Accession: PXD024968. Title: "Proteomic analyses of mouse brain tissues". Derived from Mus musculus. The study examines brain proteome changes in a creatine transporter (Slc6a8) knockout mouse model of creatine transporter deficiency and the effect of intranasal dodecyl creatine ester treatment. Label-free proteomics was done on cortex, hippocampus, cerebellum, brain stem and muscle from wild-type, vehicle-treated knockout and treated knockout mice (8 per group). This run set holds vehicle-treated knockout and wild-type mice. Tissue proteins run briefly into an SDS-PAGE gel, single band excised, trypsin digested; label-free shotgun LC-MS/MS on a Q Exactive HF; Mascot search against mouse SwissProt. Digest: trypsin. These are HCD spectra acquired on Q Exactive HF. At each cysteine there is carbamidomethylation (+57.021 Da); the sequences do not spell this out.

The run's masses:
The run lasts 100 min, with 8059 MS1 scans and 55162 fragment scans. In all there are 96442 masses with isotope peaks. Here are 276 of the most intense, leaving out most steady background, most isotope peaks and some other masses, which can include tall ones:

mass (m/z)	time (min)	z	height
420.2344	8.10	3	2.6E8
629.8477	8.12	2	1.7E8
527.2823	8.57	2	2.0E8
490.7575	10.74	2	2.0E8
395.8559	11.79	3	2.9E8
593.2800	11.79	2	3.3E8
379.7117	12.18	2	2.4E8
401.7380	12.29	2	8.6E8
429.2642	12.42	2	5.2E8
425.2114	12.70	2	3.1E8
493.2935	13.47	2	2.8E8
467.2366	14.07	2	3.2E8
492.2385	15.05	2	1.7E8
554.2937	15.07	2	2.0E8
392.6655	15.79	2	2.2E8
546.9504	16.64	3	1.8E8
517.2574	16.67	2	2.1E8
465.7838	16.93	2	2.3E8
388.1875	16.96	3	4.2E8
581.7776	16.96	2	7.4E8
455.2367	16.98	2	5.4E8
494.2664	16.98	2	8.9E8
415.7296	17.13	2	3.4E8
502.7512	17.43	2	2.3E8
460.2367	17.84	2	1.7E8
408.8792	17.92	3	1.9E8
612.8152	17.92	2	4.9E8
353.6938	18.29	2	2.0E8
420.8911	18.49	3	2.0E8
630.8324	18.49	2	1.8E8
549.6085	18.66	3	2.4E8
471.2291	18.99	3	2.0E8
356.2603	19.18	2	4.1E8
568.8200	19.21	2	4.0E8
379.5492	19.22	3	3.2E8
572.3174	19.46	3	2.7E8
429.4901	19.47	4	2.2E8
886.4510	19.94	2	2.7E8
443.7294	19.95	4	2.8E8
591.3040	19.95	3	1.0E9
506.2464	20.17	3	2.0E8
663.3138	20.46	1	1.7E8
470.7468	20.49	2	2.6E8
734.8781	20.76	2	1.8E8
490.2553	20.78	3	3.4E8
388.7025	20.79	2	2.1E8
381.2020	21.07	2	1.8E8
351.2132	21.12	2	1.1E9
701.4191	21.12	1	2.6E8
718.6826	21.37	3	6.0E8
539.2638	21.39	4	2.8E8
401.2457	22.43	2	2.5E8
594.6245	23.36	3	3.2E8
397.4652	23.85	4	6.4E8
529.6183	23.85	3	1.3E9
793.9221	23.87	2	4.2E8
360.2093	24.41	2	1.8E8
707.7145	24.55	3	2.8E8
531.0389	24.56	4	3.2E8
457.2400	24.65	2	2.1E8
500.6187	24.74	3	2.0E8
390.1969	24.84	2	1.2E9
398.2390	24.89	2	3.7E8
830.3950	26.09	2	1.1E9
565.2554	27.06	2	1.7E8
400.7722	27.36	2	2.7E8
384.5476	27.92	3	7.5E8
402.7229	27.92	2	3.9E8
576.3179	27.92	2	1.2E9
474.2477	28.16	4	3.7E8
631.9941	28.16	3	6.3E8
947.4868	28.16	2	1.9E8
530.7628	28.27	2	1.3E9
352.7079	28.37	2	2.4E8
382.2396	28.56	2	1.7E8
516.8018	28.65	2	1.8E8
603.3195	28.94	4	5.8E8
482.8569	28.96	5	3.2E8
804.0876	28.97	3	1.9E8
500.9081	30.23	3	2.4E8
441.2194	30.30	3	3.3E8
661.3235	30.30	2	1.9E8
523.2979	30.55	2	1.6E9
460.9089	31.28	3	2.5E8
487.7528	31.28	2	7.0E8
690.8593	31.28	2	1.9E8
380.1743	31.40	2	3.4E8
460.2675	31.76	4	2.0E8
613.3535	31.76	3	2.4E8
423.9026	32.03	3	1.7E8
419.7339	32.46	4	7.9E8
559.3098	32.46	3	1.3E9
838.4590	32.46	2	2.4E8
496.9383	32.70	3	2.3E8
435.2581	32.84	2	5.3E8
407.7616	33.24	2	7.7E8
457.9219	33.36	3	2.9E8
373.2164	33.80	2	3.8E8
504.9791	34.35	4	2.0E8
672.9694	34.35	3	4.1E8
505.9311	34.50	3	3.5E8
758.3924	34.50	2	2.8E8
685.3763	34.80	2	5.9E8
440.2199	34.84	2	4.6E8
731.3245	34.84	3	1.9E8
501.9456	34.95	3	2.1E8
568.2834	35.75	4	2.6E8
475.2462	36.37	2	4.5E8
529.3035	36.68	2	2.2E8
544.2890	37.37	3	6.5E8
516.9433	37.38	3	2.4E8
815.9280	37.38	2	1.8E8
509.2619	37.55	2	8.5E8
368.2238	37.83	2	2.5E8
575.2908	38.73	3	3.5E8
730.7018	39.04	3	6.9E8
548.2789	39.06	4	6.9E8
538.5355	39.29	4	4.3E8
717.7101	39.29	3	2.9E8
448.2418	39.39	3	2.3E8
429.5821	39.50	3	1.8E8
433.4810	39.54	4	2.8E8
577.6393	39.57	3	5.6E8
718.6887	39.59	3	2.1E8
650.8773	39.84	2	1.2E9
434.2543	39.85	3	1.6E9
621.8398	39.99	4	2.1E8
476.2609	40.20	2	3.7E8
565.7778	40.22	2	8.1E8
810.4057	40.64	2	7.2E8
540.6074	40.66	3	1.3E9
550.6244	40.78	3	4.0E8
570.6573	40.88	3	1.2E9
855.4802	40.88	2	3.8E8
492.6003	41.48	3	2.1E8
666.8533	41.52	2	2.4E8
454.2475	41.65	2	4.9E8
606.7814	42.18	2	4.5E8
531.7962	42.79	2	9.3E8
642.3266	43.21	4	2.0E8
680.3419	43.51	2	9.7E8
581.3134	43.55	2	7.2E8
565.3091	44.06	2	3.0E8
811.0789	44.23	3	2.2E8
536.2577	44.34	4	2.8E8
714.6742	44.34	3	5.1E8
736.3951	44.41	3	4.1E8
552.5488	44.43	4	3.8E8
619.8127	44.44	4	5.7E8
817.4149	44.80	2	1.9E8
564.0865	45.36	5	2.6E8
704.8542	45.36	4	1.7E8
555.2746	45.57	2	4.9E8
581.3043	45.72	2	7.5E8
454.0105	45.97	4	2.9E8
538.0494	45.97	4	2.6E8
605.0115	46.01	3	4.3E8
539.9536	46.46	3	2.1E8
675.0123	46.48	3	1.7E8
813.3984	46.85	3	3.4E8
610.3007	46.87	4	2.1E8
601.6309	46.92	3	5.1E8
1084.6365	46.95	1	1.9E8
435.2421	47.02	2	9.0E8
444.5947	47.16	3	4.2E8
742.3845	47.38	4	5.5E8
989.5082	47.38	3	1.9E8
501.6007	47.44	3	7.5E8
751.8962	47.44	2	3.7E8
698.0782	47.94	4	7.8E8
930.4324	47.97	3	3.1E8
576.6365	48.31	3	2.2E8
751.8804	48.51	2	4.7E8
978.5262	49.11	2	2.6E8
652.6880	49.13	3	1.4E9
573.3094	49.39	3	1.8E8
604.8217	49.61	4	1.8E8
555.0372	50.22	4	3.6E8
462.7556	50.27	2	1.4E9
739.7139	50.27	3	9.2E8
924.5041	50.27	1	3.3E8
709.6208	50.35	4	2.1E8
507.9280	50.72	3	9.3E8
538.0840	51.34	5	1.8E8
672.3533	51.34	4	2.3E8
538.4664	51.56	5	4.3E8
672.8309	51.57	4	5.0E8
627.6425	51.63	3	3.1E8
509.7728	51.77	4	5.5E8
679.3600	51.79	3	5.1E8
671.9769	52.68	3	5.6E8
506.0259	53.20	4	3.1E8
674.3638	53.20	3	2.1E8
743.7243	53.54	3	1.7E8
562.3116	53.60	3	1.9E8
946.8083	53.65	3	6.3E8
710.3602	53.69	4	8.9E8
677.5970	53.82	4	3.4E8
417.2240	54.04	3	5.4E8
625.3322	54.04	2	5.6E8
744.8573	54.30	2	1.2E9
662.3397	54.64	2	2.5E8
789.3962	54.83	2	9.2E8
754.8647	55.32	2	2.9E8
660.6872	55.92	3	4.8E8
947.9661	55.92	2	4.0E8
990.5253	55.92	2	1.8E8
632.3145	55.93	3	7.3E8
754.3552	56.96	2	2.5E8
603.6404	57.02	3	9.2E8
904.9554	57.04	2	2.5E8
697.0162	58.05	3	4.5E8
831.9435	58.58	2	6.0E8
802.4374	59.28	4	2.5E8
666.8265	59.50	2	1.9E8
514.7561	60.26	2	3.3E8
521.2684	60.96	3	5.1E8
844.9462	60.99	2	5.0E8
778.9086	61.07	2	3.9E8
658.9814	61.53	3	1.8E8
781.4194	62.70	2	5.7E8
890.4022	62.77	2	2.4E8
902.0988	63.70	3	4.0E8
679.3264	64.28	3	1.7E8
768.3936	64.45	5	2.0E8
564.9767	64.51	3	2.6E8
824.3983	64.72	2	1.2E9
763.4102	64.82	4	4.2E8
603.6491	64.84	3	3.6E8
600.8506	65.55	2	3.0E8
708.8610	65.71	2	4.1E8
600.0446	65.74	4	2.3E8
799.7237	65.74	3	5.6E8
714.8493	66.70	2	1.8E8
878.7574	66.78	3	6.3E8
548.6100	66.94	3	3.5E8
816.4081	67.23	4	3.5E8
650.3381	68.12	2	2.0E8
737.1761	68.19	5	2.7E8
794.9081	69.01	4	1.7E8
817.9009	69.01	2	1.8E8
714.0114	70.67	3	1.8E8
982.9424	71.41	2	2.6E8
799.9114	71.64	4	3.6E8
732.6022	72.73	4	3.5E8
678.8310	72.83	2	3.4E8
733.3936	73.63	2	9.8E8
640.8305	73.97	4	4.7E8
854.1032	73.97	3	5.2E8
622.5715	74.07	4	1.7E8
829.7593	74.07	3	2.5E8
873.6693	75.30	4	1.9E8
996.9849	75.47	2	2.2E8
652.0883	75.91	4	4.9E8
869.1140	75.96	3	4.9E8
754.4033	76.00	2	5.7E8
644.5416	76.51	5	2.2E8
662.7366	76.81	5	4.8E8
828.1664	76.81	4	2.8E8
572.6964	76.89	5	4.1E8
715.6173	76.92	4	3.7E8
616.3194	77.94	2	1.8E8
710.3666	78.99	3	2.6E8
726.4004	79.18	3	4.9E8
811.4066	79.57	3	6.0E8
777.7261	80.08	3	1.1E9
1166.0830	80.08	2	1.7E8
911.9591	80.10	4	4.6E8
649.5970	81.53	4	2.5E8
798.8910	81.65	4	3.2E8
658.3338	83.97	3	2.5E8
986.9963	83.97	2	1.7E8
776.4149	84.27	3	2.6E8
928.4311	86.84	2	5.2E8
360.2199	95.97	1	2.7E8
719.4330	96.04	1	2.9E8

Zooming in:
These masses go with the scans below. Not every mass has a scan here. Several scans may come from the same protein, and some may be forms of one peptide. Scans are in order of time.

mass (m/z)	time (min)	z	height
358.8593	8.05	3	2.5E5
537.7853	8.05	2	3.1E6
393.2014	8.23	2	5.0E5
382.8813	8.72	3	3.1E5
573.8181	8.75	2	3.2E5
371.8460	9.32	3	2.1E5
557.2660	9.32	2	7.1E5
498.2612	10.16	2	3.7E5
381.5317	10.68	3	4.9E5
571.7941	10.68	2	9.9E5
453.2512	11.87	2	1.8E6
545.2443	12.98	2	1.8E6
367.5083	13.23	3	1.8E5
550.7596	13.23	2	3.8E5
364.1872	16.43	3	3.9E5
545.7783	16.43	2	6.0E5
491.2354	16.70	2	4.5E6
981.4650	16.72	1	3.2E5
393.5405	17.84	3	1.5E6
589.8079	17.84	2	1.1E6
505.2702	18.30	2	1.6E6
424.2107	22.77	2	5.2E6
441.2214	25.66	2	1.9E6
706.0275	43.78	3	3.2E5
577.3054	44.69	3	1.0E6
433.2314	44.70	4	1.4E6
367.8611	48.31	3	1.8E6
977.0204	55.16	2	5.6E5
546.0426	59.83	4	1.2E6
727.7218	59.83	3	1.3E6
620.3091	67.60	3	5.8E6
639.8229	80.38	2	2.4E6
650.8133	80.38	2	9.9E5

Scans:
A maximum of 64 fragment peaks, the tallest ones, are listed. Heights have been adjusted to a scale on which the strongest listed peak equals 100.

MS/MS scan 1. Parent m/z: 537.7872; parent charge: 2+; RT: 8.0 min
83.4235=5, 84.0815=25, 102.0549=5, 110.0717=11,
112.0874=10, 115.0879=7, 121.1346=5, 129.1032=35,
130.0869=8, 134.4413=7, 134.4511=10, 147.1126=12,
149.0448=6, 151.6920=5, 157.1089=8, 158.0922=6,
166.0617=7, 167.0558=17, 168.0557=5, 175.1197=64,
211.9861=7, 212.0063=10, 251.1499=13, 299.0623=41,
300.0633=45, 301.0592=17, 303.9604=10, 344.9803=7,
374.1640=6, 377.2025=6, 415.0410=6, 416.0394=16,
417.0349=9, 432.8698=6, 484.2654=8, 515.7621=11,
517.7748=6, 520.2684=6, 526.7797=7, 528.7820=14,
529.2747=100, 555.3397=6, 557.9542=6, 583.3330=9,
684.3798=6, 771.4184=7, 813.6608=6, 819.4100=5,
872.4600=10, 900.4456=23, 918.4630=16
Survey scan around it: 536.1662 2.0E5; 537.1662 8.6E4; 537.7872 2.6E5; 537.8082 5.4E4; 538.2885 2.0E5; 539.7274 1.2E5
Proposed sequence: RVNNVTSER
Assignment confidence: 0.99
Also possible: nothing close
Protein: Nebulin (Neb, A0A571BF58)
Peak annotations:
102.0549  imm(E)
112.0874  imm(R-NH3)
157.1089  y1-H2O
158.0922  y1-NH3
175.1197  y1
374.1640  y3-NH3
377.2025  b7-H2O^2
484.2654  b4
528.7820  parent-H2O^2
529.2747  parent-NH3^2
555.3397  a5
583.3330  b5
684.3798  b6
771.4184  b7
819.4100  y7
872.4600  a8
900.4456  b8
918.4630  y8

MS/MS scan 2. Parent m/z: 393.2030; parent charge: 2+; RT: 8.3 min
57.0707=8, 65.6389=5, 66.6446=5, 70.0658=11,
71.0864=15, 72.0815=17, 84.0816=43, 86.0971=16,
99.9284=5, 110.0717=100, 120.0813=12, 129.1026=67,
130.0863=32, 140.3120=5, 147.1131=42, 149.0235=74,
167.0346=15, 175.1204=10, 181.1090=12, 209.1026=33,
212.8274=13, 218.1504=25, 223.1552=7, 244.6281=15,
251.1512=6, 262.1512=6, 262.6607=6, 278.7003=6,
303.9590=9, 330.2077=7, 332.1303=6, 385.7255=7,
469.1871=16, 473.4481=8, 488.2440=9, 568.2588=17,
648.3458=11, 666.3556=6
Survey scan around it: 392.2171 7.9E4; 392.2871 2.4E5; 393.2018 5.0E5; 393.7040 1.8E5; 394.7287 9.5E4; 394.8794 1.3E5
Proposed sequence: HAMEVAK
Assignment confidence: 0.99
Also possible: nothing close
Protein: Nebulin (Neb, A0A571BF58)
Peak annotations:
72.0815  imm(V)
84.0816  imm(K-NH3)
110.0717  imm(H)
129.1026  y1-H2O
130.0863  y1-NH3
147.1131  y1
181.1090  a2
209.1026  b2
218.1504  y2
332.1303  internal AME
469.1871  b4
568.2588  b5
648.3458  y6

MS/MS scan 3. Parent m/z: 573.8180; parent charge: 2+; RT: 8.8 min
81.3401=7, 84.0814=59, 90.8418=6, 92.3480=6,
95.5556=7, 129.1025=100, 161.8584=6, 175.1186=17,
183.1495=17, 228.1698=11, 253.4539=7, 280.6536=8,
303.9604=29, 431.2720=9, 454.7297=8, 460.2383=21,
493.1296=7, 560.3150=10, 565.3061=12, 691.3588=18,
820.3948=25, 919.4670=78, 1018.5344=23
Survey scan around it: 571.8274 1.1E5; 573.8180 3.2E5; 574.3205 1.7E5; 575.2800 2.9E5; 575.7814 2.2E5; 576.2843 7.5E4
Proposed sequence: KVVEMEQKR
Assignment confidence: 0.99
Also possible: nothing close
Protein: Nebulin (Neb, A0A571BF58)
Peak annotations:
84.0814  imm(K-NH3)
175.1186  y1
228.1698  b2
431.2720  y3
460.2383  y7^2
560.3150  y4
565.3061  parent-NH3^2
691.3588  y5
820.3948  y6
919.4670  y7
1018.5344  y8

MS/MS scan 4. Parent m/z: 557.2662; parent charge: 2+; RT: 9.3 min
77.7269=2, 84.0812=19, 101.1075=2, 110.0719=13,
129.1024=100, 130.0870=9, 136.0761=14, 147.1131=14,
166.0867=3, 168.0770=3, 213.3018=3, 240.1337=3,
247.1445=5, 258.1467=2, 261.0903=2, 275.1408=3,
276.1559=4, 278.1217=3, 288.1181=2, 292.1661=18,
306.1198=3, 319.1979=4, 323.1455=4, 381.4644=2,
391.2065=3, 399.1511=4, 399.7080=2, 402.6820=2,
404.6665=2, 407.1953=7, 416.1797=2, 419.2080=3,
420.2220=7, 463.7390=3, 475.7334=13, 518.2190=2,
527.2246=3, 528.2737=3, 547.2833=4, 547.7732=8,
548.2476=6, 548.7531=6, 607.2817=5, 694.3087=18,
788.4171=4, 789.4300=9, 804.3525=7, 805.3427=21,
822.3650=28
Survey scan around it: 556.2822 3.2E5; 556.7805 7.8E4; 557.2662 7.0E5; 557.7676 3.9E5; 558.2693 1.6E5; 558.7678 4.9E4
Proposed sequence: YKQSAEMEK
Assignment confidence: 0.99
Also possible: nothing close
Protein: Nebulin (Neb, A0A571BF58)
Peak annotations:
84.0812  imm(K-NH3)
101.1075  imm(K)
129.1024  y1-H2O
130.0870  y1-NH3
136.0761  imm(Y)
147.1131  y1
258.1467  y2-H2O
261.0903  internal EM
275.1408  b2-NH3
276.1559  y2
288.1181  internal SAE
292.1661  b2
402.6820  y7-H2O^2
407.1953  y3
416.1797  internal QSAE
420.2220  b3
475.7334  y8^2
518.2190  y4-H2O
548.7531  parent-NH3^2
607.2817  y5
694.3087  y6
804.3525  y7-H2O
805.3427  y7-NH3
822.3650  y7

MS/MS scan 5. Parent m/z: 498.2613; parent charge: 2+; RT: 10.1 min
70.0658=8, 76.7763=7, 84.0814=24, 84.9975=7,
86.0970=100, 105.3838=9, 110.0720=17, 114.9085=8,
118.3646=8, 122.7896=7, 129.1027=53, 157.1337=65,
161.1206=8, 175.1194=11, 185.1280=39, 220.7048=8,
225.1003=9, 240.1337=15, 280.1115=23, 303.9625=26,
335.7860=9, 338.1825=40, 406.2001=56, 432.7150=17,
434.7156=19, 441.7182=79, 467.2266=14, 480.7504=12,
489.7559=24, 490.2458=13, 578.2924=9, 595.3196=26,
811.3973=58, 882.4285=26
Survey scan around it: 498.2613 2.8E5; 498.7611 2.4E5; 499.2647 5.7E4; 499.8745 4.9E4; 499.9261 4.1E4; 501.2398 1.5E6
Proposed sequence: IASEKEYR
Assignment confidence: 0.99
Also possible: nothing close
Protein: Nebulin (Neb, A0A571BF58)
Peak annotations:
84.0814  imm(K-NH3)
86.0970  imm(L/I)
157.1337  a2
175.1194  y1
185.1280  b2
338.1825  y2
406.2001  y6^2
432.7150  y7-H2O^2
441.7182  y7^2
467.2266  y3
489.7559  parent-NH3^2
578.2924  y4-NH3
595.3196  y4
811.3973  y6
882.4285  y7

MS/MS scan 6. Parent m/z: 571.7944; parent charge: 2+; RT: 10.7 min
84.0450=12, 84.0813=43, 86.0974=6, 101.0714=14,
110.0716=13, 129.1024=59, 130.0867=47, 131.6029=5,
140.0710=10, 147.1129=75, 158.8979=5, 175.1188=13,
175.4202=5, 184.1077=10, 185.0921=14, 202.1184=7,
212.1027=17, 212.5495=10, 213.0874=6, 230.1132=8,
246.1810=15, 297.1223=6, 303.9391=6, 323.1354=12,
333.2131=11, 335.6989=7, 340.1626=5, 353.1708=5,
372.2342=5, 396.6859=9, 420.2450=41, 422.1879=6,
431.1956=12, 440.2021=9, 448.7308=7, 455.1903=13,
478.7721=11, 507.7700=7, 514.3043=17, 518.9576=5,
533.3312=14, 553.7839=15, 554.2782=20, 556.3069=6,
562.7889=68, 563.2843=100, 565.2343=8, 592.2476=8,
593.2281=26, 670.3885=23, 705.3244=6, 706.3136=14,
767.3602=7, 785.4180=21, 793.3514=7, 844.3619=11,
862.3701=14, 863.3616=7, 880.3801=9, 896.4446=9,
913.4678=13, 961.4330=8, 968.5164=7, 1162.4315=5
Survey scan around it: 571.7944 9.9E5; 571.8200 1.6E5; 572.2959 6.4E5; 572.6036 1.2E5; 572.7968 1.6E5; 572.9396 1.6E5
Proposed sequence: QTQDHISSVK
Assignment confidence: 0.99
Also possible: nothing close
Protein: Nebulin (Neb, A0A571BF58)
Peak annotations:
84.0450  imm(Q-NH3)
84.0813  imm(K-NH3)
86.0974  imm(L/I)
101.0714  a1
110.0716  imm(H)
129.1024  y1-H2O
130.0867  y1-NH3
147.1129  y1
202.1184  a2
212.1027  b2-H2O
213.0874  b2-NH3
230.1132  b2
246.1810  y2
297.1223  b5-NH3^2
333.2131  y3
335.6989  y6^2
340.1626  b3-H2O
353.1708  b6-H2O^2
396.6859  b7-H2O^2
420.2450  y4
440.2021  b8-H2O^2
448.7308  y8-NH3^2
455.1903  b4-H2O
507.7700  y9^2
533.3312  y5
562.7889  parent-H2O^2
563.2843  parent-NH3^2
592.2476  b5-H2O
593.2281  b5-NH3
670.3885  y6
705.3244  b6-H2O
706.3136  b6-NH3
785.4180  y7
793.3514  b7-NH3
880.3801  b8-NH3
896.4446  y8-NH3
913.4678  y8

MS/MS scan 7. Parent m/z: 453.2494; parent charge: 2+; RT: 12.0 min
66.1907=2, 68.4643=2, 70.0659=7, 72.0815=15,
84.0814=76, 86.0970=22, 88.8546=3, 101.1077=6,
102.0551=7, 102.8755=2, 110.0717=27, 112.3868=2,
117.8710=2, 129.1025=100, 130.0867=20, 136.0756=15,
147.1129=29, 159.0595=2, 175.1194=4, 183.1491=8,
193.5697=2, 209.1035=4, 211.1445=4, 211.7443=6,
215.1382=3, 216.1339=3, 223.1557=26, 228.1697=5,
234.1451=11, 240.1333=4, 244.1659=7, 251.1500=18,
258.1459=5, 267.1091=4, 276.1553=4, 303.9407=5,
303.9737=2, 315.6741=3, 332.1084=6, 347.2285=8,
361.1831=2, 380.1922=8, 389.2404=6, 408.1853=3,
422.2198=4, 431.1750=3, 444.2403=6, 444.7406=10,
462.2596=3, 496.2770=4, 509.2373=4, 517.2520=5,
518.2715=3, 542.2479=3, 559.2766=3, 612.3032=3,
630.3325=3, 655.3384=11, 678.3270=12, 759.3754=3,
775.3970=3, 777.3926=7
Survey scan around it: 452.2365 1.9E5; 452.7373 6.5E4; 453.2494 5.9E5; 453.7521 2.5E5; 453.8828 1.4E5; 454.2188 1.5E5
Proposed sequence: KVTDDISK
Assignment confidence: 0.99
Also possible: nothing close
Protein: Nebulin (Neb, A0A571BF58)
Peak annotations:
72.0815  imm(V)
84.0814  imm(K-NH3)
86.0970  imm(L/I)
101.1077  a1
129.1025  y1-H2O
130.0867  y1-NH3
147.1129  y1
211.1445  b2-NH3
216.1339  y2-H2O
228.1697  b2
234.1451  y2
332.1084  internal TDD
347.2285  y3
380.1922  b7^2
431.1750  internal VTDD
444.2403  b4
444.7406  parent-NH3^2
462.2596  y4
542.2479  b5-NH3
559.2766  b5
655.3384  b6-NH3
678.3270  y6
759.3754  b7
777.3926  y7

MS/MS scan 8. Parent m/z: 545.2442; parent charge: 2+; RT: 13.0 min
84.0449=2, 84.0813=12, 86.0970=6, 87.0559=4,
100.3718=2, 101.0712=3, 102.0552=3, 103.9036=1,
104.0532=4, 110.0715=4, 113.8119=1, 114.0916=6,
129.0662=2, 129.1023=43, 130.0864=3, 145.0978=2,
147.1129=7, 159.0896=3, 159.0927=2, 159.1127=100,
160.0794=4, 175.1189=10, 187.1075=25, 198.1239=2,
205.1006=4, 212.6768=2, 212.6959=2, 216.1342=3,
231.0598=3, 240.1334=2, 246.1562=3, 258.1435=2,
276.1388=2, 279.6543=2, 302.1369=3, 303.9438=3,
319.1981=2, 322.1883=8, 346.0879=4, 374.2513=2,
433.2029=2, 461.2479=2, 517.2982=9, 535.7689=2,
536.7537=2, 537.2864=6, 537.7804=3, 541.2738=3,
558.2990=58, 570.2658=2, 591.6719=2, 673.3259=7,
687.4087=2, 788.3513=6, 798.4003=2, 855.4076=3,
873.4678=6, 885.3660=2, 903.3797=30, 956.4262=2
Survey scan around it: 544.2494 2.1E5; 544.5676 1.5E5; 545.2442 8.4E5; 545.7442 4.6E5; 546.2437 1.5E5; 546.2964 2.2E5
Proposed sequence: SVDDDPNTAR
Assignment confidence: 0.99
Also possible: nothing close
Protein: Nebulin (Neb, A0A571BF58)
Peak annotations:
87.0559  imm(N)
159.1127  a2
175.1189  y1
187.1075  b2
231.0598  internal DD
246.1562  y2
279.6543  y5^2
302.1369  b3
346.0879  internal DDD
461.2479  y4
541.2738  y5-NH3
558.2990  y5
673.3259  y6
788.3513  y7
885.3660  y8-H2O
903.3797  y8

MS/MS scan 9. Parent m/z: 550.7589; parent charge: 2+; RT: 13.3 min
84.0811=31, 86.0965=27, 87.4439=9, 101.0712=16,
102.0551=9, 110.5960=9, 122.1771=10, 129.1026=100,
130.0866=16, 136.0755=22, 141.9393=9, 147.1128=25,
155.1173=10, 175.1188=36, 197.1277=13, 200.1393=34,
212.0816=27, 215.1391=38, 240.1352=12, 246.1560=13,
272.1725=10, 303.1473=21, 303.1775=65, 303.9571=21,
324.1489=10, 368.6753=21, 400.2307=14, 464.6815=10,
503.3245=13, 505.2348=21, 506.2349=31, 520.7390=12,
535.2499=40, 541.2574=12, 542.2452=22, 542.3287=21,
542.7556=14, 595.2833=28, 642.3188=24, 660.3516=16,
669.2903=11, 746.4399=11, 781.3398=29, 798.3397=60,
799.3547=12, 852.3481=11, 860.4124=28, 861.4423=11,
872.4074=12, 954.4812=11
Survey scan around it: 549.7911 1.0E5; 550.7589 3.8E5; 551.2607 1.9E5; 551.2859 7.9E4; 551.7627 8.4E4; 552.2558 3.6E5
Proposed sequence: YRADYEQR
Assignment confidence: 0.99
Also possible: nothing close
Protein: Nebulin (Neb, A0A571BF58)
Peak annotations:
101.0712  imm(Q)
102.0551  imm(E)
136.0755  imm(Y)
175.1188  y1
303.1473  b2-NH3
303.1775  y2
506.2349  b4
542.2452  parent-NH3^2
595.2833  y4
669.2903  b5
781.3398  y6
798.3397  b6

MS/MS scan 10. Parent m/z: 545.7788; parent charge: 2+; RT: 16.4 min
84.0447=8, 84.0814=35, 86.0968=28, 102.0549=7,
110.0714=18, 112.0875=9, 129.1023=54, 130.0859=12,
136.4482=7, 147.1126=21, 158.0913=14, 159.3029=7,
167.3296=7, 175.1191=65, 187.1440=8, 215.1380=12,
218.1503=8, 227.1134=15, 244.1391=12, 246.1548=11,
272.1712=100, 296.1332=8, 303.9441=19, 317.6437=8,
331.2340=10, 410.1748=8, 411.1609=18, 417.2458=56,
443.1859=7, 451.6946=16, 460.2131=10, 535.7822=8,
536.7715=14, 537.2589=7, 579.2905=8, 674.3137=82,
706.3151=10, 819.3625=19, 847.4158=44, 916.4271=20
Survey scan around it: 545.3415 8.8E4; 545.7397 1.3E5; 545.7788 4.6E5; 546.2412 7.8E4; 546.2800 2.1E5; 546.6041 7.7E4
Proposed sequence: SRSEVDLER
Assignment confidence: 0.95
Also possible: nothing close
Protein: GMP reductase 1 (Gmpr, Q9DCZ1)
Peak annotations:
84.0447  imm(E-H2O)
86.0968  imm(L/I)
102.0549  imm(E)
112.0875  imm(R-NH3)
158.0913  y1-NH3
175.1191  y1
227.1134  b2-NH3
244.1391  b2
417.2458  y3
443.1859  b4-NH3
460.2131  b4
536.7715  parent-H2O^2
537.2589  parent-NH3^2
674.3137  b6
847.4158  y7
916.4271  b8

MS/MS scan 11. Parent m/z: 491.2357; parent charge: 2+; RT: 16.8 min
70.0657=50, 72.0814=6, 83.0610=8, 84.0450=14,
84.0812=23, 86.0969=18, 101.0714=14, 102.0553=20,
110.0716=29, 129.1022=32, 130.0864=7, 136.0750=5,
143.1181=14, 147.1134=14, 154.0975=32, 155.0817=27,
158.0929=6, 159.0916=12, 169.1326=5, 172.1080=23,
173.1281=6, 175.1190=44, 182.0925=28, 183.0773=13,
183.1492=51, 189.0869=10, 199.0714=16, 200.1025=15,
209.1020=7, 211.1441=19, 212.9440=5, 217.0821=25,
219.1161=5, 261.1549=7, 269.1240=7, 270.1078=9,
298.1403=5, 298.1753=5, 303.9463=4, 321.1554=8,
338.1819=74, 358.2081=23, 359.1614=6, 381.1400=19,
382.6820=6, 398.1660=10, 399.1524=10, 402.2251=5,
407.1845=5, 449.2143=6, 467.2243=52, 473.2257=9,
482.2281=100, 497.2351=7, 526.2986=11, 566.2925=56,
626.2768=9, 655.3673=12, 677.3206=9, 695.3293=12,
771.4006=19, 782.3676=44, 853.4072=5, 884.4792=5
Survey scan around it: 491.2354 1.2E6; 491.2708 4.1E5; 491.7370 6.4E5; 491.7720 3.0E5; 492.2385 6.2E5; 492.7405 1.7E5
Proposed sequence: QASEVEYR
Assignment confidence: 0.99
Also possible: nothing close
Protein: Nebulin (Neb, A0A571BF58)
Peak annotations:
72.0814  imm(V)
84.0450  imm(E-H2O)
101.0714  a1
102.0553  imm(E)
136.0750  imm(Y)
158.0929  y1-NH3
172.1080  a2
175.1190  y1
182.0925  b2-H2O
183.0773  b2-NH3
189.0869  internal SE-CO
199.0714  internal SE-H2O
200.1025  b2
217.0821  internal SE
269.1240  b3-H2O
270.1078  b3-NH3
321.1554  y2-NH3
338.1819  y2
382.6820  y6-H2O^2
398.1660  b4-H2O
399.1524  b4-NH3
449.2143  y3-H2O
467.2243  y3
482.2281  parent-H2O^2
497.2351  b5-H2O
566.2925  y4
626.2768  b6-H2O
677.3206  y5-H2O
695.3293  y5
782.3676  y6
853.4072  y7

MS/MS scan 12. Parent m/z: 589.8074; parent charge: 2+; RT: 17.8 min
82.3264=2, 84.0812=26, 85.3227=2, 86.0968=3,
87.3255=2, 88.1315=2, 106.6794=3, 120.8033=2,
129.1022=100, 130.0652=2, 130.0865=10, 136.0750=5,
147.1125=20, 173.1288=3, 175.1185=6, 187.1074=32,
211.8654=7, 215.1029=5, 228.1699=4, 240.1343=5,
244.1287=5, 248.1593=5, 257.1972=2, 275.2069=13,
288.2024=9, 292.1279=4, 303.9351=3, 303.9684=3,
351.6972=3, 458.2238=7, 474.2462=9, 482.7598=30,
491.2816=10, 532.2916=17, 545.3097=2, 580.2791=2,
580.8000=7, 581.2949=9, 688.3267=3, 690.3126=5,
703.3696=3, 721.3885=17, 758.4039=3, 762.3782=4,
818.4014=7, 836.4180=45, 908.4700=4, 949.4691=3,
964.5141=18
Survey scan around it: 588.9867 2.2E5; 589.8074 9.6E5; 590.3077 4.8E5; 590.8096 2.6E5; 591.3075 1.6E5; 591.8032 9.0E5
Proposed sequence: DVKDMVSEKK
Assignment confidence: 0.99
Also possible: nothing close
Protein: Nebulin (Neb, A0A571BF58)
Peak annotations:
84.0812  imm(K-NH3)
129.1022  y1-H2O
130.0865  y1-NH3
147.1125  y1
187.1074  a2
215.1029  b2
228.1699  internal VK
244.1287  internal KD
257.1972  y2-H2O
275.2069  y2
458.2238  b4
474.2462  y8-NH3^2
482.7598  y8^2
491.2816  y4
532.2916  y9^2
580.8000  parent-H2O^2
581.2949  parent-NH3^2
688.3267  b6
721.3885  y6
818.4014  y7-H2O
836.4180  y7
964.5141  y8

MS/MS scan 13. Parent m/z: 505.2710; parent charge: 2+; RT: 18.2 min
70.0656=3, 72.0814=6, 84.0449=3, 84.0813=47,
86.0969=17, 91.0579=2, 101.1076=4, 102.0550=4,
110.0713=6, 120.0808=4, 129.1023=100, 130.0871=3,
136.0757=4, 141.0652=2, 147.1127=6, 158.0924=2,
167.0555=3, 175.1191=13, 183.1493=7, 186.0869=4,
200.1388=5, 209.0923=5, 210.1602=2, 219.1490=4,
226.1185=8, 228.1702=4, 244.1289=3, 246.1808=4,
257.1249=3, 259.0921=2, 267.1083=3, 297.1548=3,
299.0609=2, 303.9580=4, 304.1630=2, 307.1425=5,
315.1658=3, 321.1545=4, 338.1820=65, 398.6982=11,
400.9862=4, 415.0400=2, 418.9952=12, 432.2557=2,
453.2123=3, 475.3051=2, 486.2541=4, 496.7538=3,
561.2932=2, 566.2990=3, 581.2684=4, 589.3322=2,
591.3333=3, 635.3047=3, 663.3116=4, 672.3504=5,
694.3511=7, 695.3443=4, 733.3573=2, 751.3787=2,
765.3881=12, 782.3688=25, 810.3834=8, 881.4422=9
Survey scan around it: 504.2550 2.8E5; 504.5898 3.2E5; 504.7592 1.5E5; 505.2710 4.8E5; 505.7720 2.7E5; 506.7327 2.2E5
Proposed sequence: KVSEIDYR
Assignment confidence: 0.99
Also possible: nothing close
Protein: Nebulin (Neb, A0A571BF58)
Peak annotations:
72.0814  imm(V)
84.0449  imm(E-H2O)
84.0813  imm(K-NH3)
86.0969  imm(L/I)
101.1076  a1
102.0550  imm(E)
136.0757  imm(Y)
158.0924  y1-NH3
175.1191  y1
210.1602  b2-H2O
228.1702  b2
321.1545  y2-NH3
338.1820  y2
453.2123  y3
496.7538  parent-NH3^2
566.2990  y4
672.3504  b6
695.3443  y5
782.3688  y6
881.4422  y7

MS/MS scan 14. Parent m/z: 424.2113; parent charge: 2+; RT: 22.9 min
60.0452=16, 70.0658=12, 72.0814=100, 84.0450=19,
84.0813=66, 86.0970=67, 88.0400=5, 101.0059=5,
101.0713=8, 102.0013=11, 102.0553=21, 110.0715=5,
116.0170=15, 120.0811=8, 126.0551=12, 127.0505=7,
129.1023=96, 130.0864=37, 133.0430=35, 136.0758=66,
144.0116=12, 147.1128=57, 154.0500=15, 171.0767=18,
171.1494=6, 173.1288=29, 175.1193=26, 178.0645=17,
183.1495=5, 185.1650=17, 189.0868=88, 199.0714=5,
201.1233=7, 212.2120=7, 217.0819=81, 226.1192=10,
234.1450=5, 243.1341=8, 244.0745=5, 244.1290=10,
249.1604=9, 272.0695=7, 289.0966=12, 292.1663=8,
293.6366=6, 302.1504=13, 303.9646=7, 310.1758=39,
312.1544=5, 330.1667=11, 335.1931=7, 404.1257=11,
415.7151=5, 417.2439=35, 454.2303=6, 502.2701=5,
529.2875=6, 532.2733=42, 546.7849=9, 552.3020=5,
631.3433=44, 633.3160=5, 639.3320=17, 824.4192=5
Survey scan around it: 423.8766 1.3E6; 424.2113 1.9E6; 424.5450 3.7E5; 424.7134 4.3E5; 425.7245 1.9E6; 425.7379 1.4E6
Against scan 10, the neutral mass is about 243.14 Da lighter. Recurring here: that scan's y1 and y3. Moved by the same mass: that scan's b4 to 217.0819 (b2 here).
Proposed sequence: SEVDLER
Assignment confidence: 0.98
Also possible: nothing close
Protein: GMP reductase 1 (Gmpr, Q9DCZ1)
Peak annotations:
60.0452  a1
72.0814  imm(V)
84.0450  imm(E-H2O)
86.0970  imm(L/I)
88.0400  imm(D)
102.0553  imm(E)
175.1193  y1
189.0868  a2
199.0714  b2-H2O
217.0819  b2
417.2439  y3
532.2733  y4
631.3433  y5

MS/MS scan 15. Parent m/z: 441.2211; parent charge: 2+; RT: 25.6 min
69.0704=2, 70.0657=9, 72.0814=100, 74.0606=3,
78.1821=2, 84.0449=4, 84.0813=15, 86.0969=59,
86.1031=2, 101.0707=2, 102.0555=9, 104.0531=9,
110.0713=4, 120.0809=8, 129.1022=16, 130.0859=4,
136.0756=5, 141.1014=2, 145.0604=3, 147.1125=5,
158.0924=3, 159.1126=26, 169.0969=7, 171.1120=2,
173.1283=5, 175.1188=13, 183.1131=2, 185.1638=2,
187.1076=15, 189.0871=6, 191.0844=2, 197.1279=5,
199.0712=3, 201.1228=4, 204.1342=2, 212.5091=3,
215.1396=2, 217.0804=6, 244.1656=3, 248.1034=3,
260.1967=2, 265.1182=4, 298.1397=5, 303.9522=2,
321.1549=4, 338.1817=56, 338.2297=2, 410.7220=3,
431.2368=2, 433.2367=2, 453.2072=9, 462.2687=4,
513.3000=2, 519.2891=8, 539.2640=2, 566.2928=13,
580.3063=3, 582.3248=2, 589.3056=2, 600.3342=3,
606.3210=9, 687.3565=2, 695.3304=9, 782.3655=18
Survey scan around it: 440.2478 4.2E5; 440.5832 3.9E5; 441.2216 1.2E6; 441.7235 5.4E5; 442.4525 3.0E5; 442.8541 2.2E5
Compared with scan 13, this peptide measures about 128.10 Da lighter. The peaks in common include that scan's y1, y2, y3, y4, y5 and y6.
Proposed sequence: VSEIDYR
Assignment confidence: 0.99
Also possible: nothing close
Protein: Nebulin (Neb, A0A571BF58)
Peak annotations:
72.0814  imm(V)
84.0449  imm(E-H2O)
86.0969  imm(L/I)
102.0555  imm(E)
136.0756  imm(Y)
158.0924  y1-NH3
159.1126  a2
169.0969  b2-H2O
175.1188  y1
187.1076  b2
189.0871  internal SE-CO
199.0712  internal SE-H2O
217.0804  internal SE
298.1397  b3-H2O
321.1549  y2-NH3
338.1817  y2
453.2072  y3
566.2928  y4
695.3304  y5
782.3655  y6

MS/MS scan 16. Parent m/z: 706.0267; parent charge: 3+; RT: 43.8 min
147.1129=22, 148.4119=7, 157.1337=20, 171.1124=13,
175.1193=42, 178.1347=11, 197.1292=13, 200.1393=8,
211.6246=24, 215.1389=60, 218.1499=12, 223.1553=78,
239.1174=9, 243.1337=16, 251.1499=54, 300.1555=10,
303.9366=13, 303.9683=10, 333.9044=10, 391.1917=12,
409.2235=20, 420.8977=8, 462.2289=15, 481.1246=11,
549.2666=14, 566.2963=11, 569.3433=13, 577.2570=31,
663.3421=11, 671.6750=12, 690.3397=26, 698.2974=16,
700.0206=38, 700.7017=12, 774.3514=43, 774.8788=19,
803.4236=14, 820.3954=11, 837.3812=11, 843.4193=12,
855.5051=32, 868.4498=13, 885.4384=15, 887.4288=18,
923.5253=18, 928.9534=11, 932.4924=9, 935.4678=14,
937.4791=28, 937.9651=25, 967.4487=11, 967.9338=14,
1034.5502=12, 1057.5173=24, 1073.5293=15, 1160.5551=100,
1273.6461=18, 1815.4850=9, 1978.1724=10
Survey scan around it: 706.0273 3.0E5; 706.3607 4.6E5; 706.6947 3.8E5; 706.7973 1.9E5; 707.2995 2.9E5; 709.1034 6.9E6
Proposed sequence: AKRNQENISSVLYSDSFR isolated at M+2
Assignment confidence: 0.85
Also possible: nothing close
Protein: Nebulin (Neb, A0A571BF58)
Peak annotations:
175.1193  y1
200.1393  b2
409.2235  y3
774.3514  y6
887.4288  y7
937.4791  b8-NH3
1073.5293  y9
1160.5551  y10
1273.6461  y11

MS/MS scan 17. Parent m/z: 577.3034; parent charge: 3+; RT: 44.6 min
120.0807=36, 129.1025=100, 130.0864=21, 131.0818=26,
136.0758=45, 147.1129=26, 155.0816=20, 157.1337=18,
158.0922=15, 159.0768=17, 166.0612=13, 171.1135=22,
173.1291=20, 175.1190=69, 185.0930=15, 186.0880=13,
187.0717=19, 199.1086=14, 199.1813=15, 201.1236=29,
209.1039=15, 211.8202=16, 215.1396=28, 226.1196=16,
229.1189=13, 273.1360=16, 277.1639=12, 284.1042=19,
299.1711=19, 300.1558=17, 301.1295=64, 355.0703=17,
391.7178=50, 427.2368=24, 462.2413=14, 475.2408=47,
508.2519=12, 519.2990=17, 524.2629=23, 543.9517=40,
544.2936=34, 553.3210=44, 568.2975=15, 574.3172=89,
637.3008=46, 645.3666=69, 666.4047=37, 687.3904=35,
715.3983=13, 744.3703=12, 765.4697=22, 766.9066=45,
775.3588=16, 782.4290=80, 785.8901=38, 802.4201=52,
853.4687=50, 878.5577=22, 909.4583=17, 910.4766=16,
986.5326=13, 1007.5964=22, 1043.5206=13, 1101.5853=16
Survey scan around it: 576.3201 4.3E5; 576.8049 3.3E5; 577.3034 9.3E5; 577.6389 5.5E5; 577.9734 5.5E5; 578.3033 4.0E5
Proposed sequence: YHTVKDALDIVYHR
Assignment confidence: 0.99
Also possible: nothing close
Protein: Nebulin (Neb, A0A571BF58)
Peak annotations:
136.0758  imm(Y)
158.0922  y1-NH3
175.1190  y1
273.1360  a2
300.1558  internal DAL
301.1295  b2
475.2408  y3
574.3172  y4
687.3904  y5
715.3983  y12^2
744.3703  b6
802.4201  y6
910.4766  b8-H2O
986.5326  y8
1043.5206  b9
1101.5853  y9
Another precursor seems to contribute: TPGAMEHELVLHQLR [z=3] - b2 199.1086, y4 553.3210, y5 666.4047, y6 765.4697, y7 878.5577, y8 1007.5964

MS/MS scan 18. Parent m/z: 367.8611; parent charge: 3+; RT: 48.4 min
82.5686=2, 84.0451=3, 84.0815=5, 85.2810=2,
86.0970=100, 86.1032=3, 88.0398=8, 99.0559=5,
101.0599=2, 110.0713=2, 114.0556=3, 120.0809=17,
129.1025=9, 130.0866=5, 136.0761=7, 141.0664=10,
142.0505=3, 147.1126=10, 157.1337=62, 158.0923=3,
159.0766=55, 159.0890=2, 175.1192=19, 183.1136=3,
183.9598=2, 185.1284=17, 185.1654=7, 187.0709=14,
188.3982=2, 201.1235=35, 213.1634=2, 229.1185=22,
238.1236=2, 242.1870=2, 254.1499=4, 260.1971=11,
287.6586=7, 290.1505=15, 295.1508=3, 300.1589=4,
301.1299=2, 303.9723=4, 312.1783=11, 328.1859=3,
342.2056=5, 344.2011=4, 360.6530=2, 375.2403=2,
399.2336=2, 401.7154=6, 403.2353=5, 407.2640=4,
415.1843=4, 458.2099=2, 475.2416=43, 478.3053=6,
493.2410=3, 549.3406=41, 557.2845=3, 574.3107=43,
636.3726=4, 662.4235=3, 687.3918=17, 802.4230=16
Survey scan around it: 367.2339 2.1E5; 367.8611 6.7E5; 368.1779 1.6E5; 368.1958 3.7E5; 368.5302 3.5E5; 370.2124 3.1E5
Relative to scan 17, the neutral mass is about 628.33 Da lighter. Recurring here: that scan's y1, y3, y4, y5 and y6. Moved by the same mass: that scan's b9 to 415.1843 (b4 here).
Proposed sequence: DALDIVYHR
Assignment confidence: 0.99
Also possible: nothing close
Protein: Nebulin (Neb, A0A571BF58)
Peak annotations:
86.0970  imm(L/I)
88.0398  a1
110.0713  imm(H)
136.0761  imm(Y)
157.1337  internal AL-CO
158.0923  y1-NH3
159.0766  a2
175.1192  y1
185.1284  internal AL
187.0709  b2
201.1235  internal LD-CO
229.1185  internal LD
238.1236  y3^2
287.6586  y4^2
295.1508  y2-NH3
300.1589  b3
301.1299  internal YH
312.1783  y2
328.1859  internal DIV
342.2056  internal LDI
344.2011  y5^2
401.7154  y6^2
415.1843  b4
458.2099  y3-NH3
475.2416  y3
557.2845  y4-NH3
574.3107  y4
687.3918  y5
802.4230  y6

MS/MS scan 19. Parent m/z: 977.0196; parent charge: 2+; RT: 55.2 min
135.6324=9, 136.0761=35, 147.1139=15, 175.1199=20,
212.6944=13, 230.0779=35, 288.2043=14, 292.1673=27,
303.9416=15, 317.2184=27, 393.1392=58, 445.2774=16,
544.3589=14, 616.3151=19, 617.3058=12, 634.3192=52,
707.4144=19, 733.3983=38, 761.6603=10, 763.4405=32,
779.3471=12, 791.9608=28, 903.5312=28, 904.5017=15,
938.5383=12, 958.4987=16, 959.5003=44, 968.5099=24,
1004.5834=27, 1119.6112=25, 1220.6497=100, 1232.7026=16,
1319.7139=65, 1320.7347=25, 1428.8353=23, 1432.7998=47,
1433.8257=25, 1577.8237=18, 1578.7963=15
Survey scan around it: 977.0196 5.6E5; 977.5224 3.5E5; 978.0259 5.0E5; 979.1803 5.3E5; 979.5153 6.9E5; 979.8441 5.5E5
Proposed sequence: NDYKLVTDTPVYVQAVK
Assignment confidence: 0.99
Also possible: nothing close
Protein: Nebulin (Neb, A0A571BF58)
Peak annotations:
136.0761  imm(Y)
147.1139  y1
230.0779  b2
292.1673  internal YK
317.2184  y3
393.1392  b3
445.2774  y4
616.3151  b5-H2O
634.3192  b5
707.4144  y6
733.3983  b6
903.5312  y8
968.5099  parent-NH3^2
1004.5834  y9
1119.6112  y10
1220.6497  y11
1319.7139  y12
1432.7998  y13

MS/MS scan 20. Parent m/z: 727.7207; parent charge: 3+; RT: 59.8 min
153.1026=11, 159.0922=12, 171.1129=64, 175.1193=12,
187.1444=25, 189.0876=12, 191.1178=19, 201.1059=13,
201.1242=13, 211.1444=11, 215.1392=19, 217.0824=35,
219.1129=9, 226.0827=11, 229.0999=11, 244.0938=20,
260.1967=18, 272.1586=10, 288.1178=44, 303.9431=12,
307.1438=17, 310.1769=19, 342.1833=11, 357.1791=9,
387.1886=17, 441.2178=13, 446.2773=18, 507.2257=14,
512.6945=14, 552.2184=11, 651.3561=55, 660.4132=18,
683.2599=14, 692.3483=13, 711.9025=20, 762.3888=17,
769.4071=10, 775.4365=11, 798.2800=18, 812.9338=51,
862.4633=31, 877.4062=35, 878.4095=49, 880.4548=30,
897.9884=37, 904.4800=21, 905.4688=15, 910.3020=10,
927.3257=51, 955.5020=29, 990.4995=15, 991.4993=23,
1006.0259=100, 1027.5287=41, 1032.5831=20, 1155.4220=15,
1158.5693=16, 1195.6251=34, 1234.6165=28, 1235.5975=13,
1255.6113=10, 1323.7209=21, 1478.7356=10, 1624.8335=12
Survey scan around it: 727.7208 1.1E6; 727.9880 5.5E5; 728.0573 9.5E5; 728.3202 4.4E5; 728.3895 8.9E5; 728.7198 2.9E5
Proposed sequence: AVTDAVSDVKYKEDLTWLK
Assignment confidence: 0.99
Also possible: nothing close
Protein: Nebulin (Neb, A0A571BF58)
Peak annotations:
153.1026  b2-H2O
159.0922  imm(W)
171.1129  b2
260.1967  y2
272.1586  b3
288.1178  internal TDA
387.1886  b4
446.2773  y3
660.4132  y5
711.9025  y11^2
769.4071  y12^2
775.4365  y6
812.9338  y13^2
862.4633  y14^2
897.9884  y15^2
904.4800  y7
955.5020  y16^2
1006.0259  y17^2
1032.5831  y8
1195.6251  y9
1323.7209  y10

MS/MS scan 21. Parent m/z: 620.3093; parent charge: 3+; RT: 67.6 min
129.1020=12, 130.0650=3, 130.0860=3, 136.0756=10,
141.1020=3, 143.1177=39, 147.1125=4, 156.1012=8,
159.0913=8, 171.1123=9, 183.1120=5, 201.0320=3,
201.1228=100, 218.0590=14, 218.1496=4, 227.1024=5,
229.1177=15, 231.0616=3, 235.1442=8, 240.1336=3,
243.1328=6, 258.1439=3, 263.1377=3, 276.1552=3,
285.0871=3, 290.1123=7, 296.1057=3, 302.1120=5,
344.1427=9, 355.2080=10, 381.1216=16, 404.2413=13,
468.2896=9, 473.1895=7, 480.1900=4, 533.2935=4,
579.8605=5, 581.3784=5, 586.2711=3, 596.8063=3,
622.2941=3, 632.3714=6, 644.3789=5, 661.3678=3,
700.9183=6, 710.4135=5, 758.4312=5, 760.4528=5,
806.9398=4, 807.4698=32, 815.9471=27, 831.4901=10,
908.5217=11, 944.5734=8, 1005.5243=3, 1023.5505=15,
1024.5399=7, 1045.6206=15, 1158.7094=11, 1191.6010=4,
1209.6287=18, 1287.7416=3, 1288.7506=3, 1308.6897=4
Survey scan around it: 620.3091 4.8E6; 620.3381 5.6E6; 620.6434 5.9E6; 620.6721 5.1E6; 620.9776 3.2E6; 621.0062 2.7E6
Proposed sequence: GIGCYVWDTPEILHAK
Assignment confidence: 0.99
Also possible: nothing close
Protein: Nebulin (Neb, A0A571BF58)
Peak annotations:
129.1020  y1-H2O
130.0860  y1-NH3
136.0756  imm(Y)
143.1177  a2
147.1125  y1
159.0913  imm(W)
171.1123  b2
201.1228  y2-NH3
218.0590  internal GC
218.1496  y2
227.1024  internal PE
235.1442  internal YV-CO
243.1328  internal EI
263.1377  internal YV
302.1120  internal WD
355.2080  y3
381.1216  internal GCY
404.2413  y7^2
468.2896  y4
480.1900  internal GCYV
581.3784  y5
596.8063  y10-NH3^2
661.3678  internal PEILHA
710.4135  y6
807.4698  y7
908.5217  y8
1005.5243  y9-H2O
1023.5505  y9
1191.6010  y10-H2O
1209.6287  y10
1308.6897  y11
Another precursor seems to contribute: DIDDLELTLAKVEKEK [z=3] - b2 229.1177, y2 276.1552, b3 344.1427, y4 533.2935, y6 760.4528, y7 831.4901, y8 944.5734, y9 1045.6206, y10 1158.7094, y11 1287.7416

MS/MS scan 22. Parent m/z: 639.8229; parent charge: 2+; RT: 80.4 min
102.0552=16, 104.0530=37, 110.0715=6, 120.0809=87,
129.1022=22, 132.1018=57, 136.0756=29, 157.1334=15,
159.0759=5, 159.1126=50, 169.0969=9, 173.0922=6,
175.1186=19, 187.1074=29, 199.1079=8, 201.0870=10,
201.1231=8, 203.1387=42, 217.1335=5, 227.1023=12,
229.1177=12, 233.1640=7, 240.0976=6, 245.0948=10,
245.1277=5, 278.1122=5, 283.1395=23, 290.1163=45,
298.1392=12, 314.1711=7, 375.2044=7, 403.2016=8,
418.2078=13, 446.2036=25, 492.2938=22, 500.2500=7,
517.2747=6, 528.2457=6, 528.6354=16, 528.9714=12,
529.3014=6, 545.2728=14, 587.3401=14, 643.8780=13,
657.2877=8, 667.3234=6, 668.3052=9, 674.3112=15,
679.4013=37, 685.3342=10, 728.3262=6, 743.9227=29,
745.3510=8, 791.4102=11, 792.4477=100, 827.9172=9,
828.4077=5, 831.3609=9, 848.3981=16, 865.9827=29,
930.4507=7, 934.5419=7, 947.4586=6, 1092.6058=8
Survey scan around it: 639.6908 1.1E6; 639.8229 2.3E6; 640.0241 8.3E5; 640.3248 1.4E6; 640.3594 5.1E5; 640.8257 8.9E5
Proposed sequence: TGMLPANYVEAI
Assignment confidence: 0.99
Also possible: nothing close
Protein: Nebulin (Neb, A0A571BF58)
Peak annotations:
102.0552  imm(E)
104.0530  imm(M)
132.1018  y1
136.0756  imm(Y)
159.0759  b2
203.1387  y2
283.1395  internal PAN
290.1163  b3
314.1711  y3-H2O
375.2044  a4
403.2016  b4
446.2036  internal PANY
500.2500  b5
545.2728  internal PANYV
667.3234  b7-H2O
668.3052  b7-NH3
674.3112  internal PANYVE
685.3342  b7
831.3609  b8-NH3
848.3981  b8
947.4586  b9

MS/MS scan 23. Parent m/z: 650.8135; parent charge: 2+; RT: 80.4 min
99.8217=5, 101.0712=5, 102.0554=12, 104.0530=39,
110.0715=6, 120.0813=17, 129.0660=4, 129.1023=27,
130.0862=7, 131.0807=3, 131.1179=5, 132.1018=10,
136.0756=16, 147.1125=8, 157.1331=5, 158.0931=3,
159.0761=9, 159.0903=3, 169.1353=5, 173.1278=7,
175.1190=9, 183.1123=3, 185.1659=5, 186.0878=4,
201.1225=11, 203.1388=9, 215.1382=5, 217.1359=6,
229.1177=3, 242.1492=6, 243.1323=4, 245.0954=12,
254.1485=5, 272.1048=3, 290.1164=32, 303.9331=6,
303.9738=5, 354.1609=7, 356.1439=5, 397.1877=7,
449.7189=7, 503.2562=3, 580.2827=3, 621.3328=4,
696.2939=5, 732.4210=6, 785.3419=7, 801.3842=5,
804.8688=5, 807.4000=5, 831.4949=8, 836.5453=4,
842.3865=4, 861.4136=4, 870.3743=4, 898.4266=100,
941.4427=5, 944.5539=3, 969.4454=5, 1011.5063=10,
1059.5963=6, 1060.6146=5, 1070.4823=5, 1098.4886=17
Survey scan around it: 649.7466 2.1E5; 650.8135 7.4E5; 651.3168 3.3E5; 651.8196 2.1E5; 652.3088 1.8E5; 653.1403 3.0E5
Compared with scan 22, this peptide measures about 21.98 Da heavier. Recurring here: that scan's b2, b3, y1 and y2.
Proposed sequence: TGMLPANYVEAI and a sodium ion in place of a proton (+21.982 Da), position not fixed by the fragments
Assignment confidence: 0.90
Also possible: nothing close
Protein: Nebulin (Neb, A0A571BF58)
Peak annotations:
104.0530  imm(M)
131.0807  a2
132.1018  y1
136.0756  imm(Y)
158.0931  internal AN-CO
159.0761  b2
186.0878  internal AN
203.1388  y2
272.1048  b3-H2O
290.1164  b3
354.1609  y3
696.2939  internal PANYVE(+21.98)
898.4266  y8
1011.5063  y9
1098.4886  b10

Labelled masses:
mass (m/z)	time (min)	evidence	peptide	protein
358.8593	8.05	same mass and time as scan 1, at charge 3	RVNNVTSER	Neb
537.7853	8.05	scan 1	RVNNVTSER	Neb
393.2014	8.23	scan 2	HAMEVAK	Neb
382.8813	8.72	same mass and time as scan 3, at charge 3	KVVEMEQKR	Neb
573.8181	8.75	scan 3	KVVEMEQKR	Neb
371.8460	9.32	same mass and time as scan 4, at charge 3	YKQSAEMEK	Neb
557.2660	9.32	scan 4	YKQSAEMEK	Neb
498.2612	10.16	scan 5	IASEKEYR	Neb
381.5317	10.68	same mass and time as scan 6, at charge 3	QTQDHISSVK	Neb
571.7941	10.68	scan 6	QTQDHISSVK	Neb
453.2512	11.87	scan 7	KVTDDISK	Neb
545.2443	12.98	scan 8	SVDDDPNTAR	Neb
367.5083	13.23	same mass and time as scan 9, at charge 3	YRADYEQR	Neb
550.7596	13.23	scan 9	YRADYEQR	Neb
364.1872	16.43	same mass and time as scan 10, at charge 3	SRSEVDLER	Gmpr
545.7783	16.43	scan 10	SRSEVDLER	Gmpr
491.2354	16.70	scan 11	QASEVEYR	Neb
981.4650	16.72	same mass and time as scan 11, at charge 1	QASEVEYR	Neb
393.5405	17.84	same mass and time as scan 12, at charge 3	DVKDMVSEKK	Neb
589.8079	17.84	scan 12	DVKDMVSEKK	Neb
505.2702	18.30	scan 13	KVSEIDYR	Neb
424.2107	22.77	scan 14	SEVDLER	Gmpr
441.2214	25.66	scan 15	VSEIDYR	Neb
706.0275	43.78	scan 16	AKRNQENISSVLYSDSFR isolated at M+2	Neb
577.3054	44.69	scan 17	YHTVKDALDIVYHR	Neb
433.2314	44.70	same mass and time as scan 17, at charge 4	YHTVKDALDIVYHR	Neb
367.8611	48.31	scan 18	DALDIVYHR	Neb
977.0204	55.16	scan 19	NDYKLVTDTPVYVQAVK	Neb
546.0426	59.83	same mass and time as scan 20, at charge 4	AVTDAVSDVKYKEDLTWLK	Neb
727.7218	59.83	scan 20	AVTDAVSDVKYKEDLTWLK	Neb
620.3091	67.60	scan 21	GIGCYVWDTPEILHAK	Neb
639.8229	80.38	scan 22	TGMLPANYVEAI	Neb
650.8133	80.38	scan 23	TGMLPANYVEAI with a sodium ion in place of a proton (+21.982 Da) (unlocalised)	Neb

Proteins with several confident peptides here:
- Scans 1, 2, 3, 4, 5, 6, 7, 8, 9, 11, 12, 13, 15, 16, 17, 18, 19, 20, 21, 22 and 23: 20 peptides of Nebulin (Neb, A0A571BF58). These scans cover residues 5480-5489, 5531-5538, 5577-5592, 5612-5628, 5735-5743, 5945-5954, 6001-6022, 6050-6068, 6130-6137, 6472-6478, 6513-6520, 6727-6734, 6808-6816, 6934-6943, 7242-7259, 7331-7339 and 7512-7523 of its 7523 residues.
- Scans 10 and 14: 2 peptides of GMP reductase 1 (Gmpr, Q9DCZ1). These scans cover residues 26-34 of its 345 residues.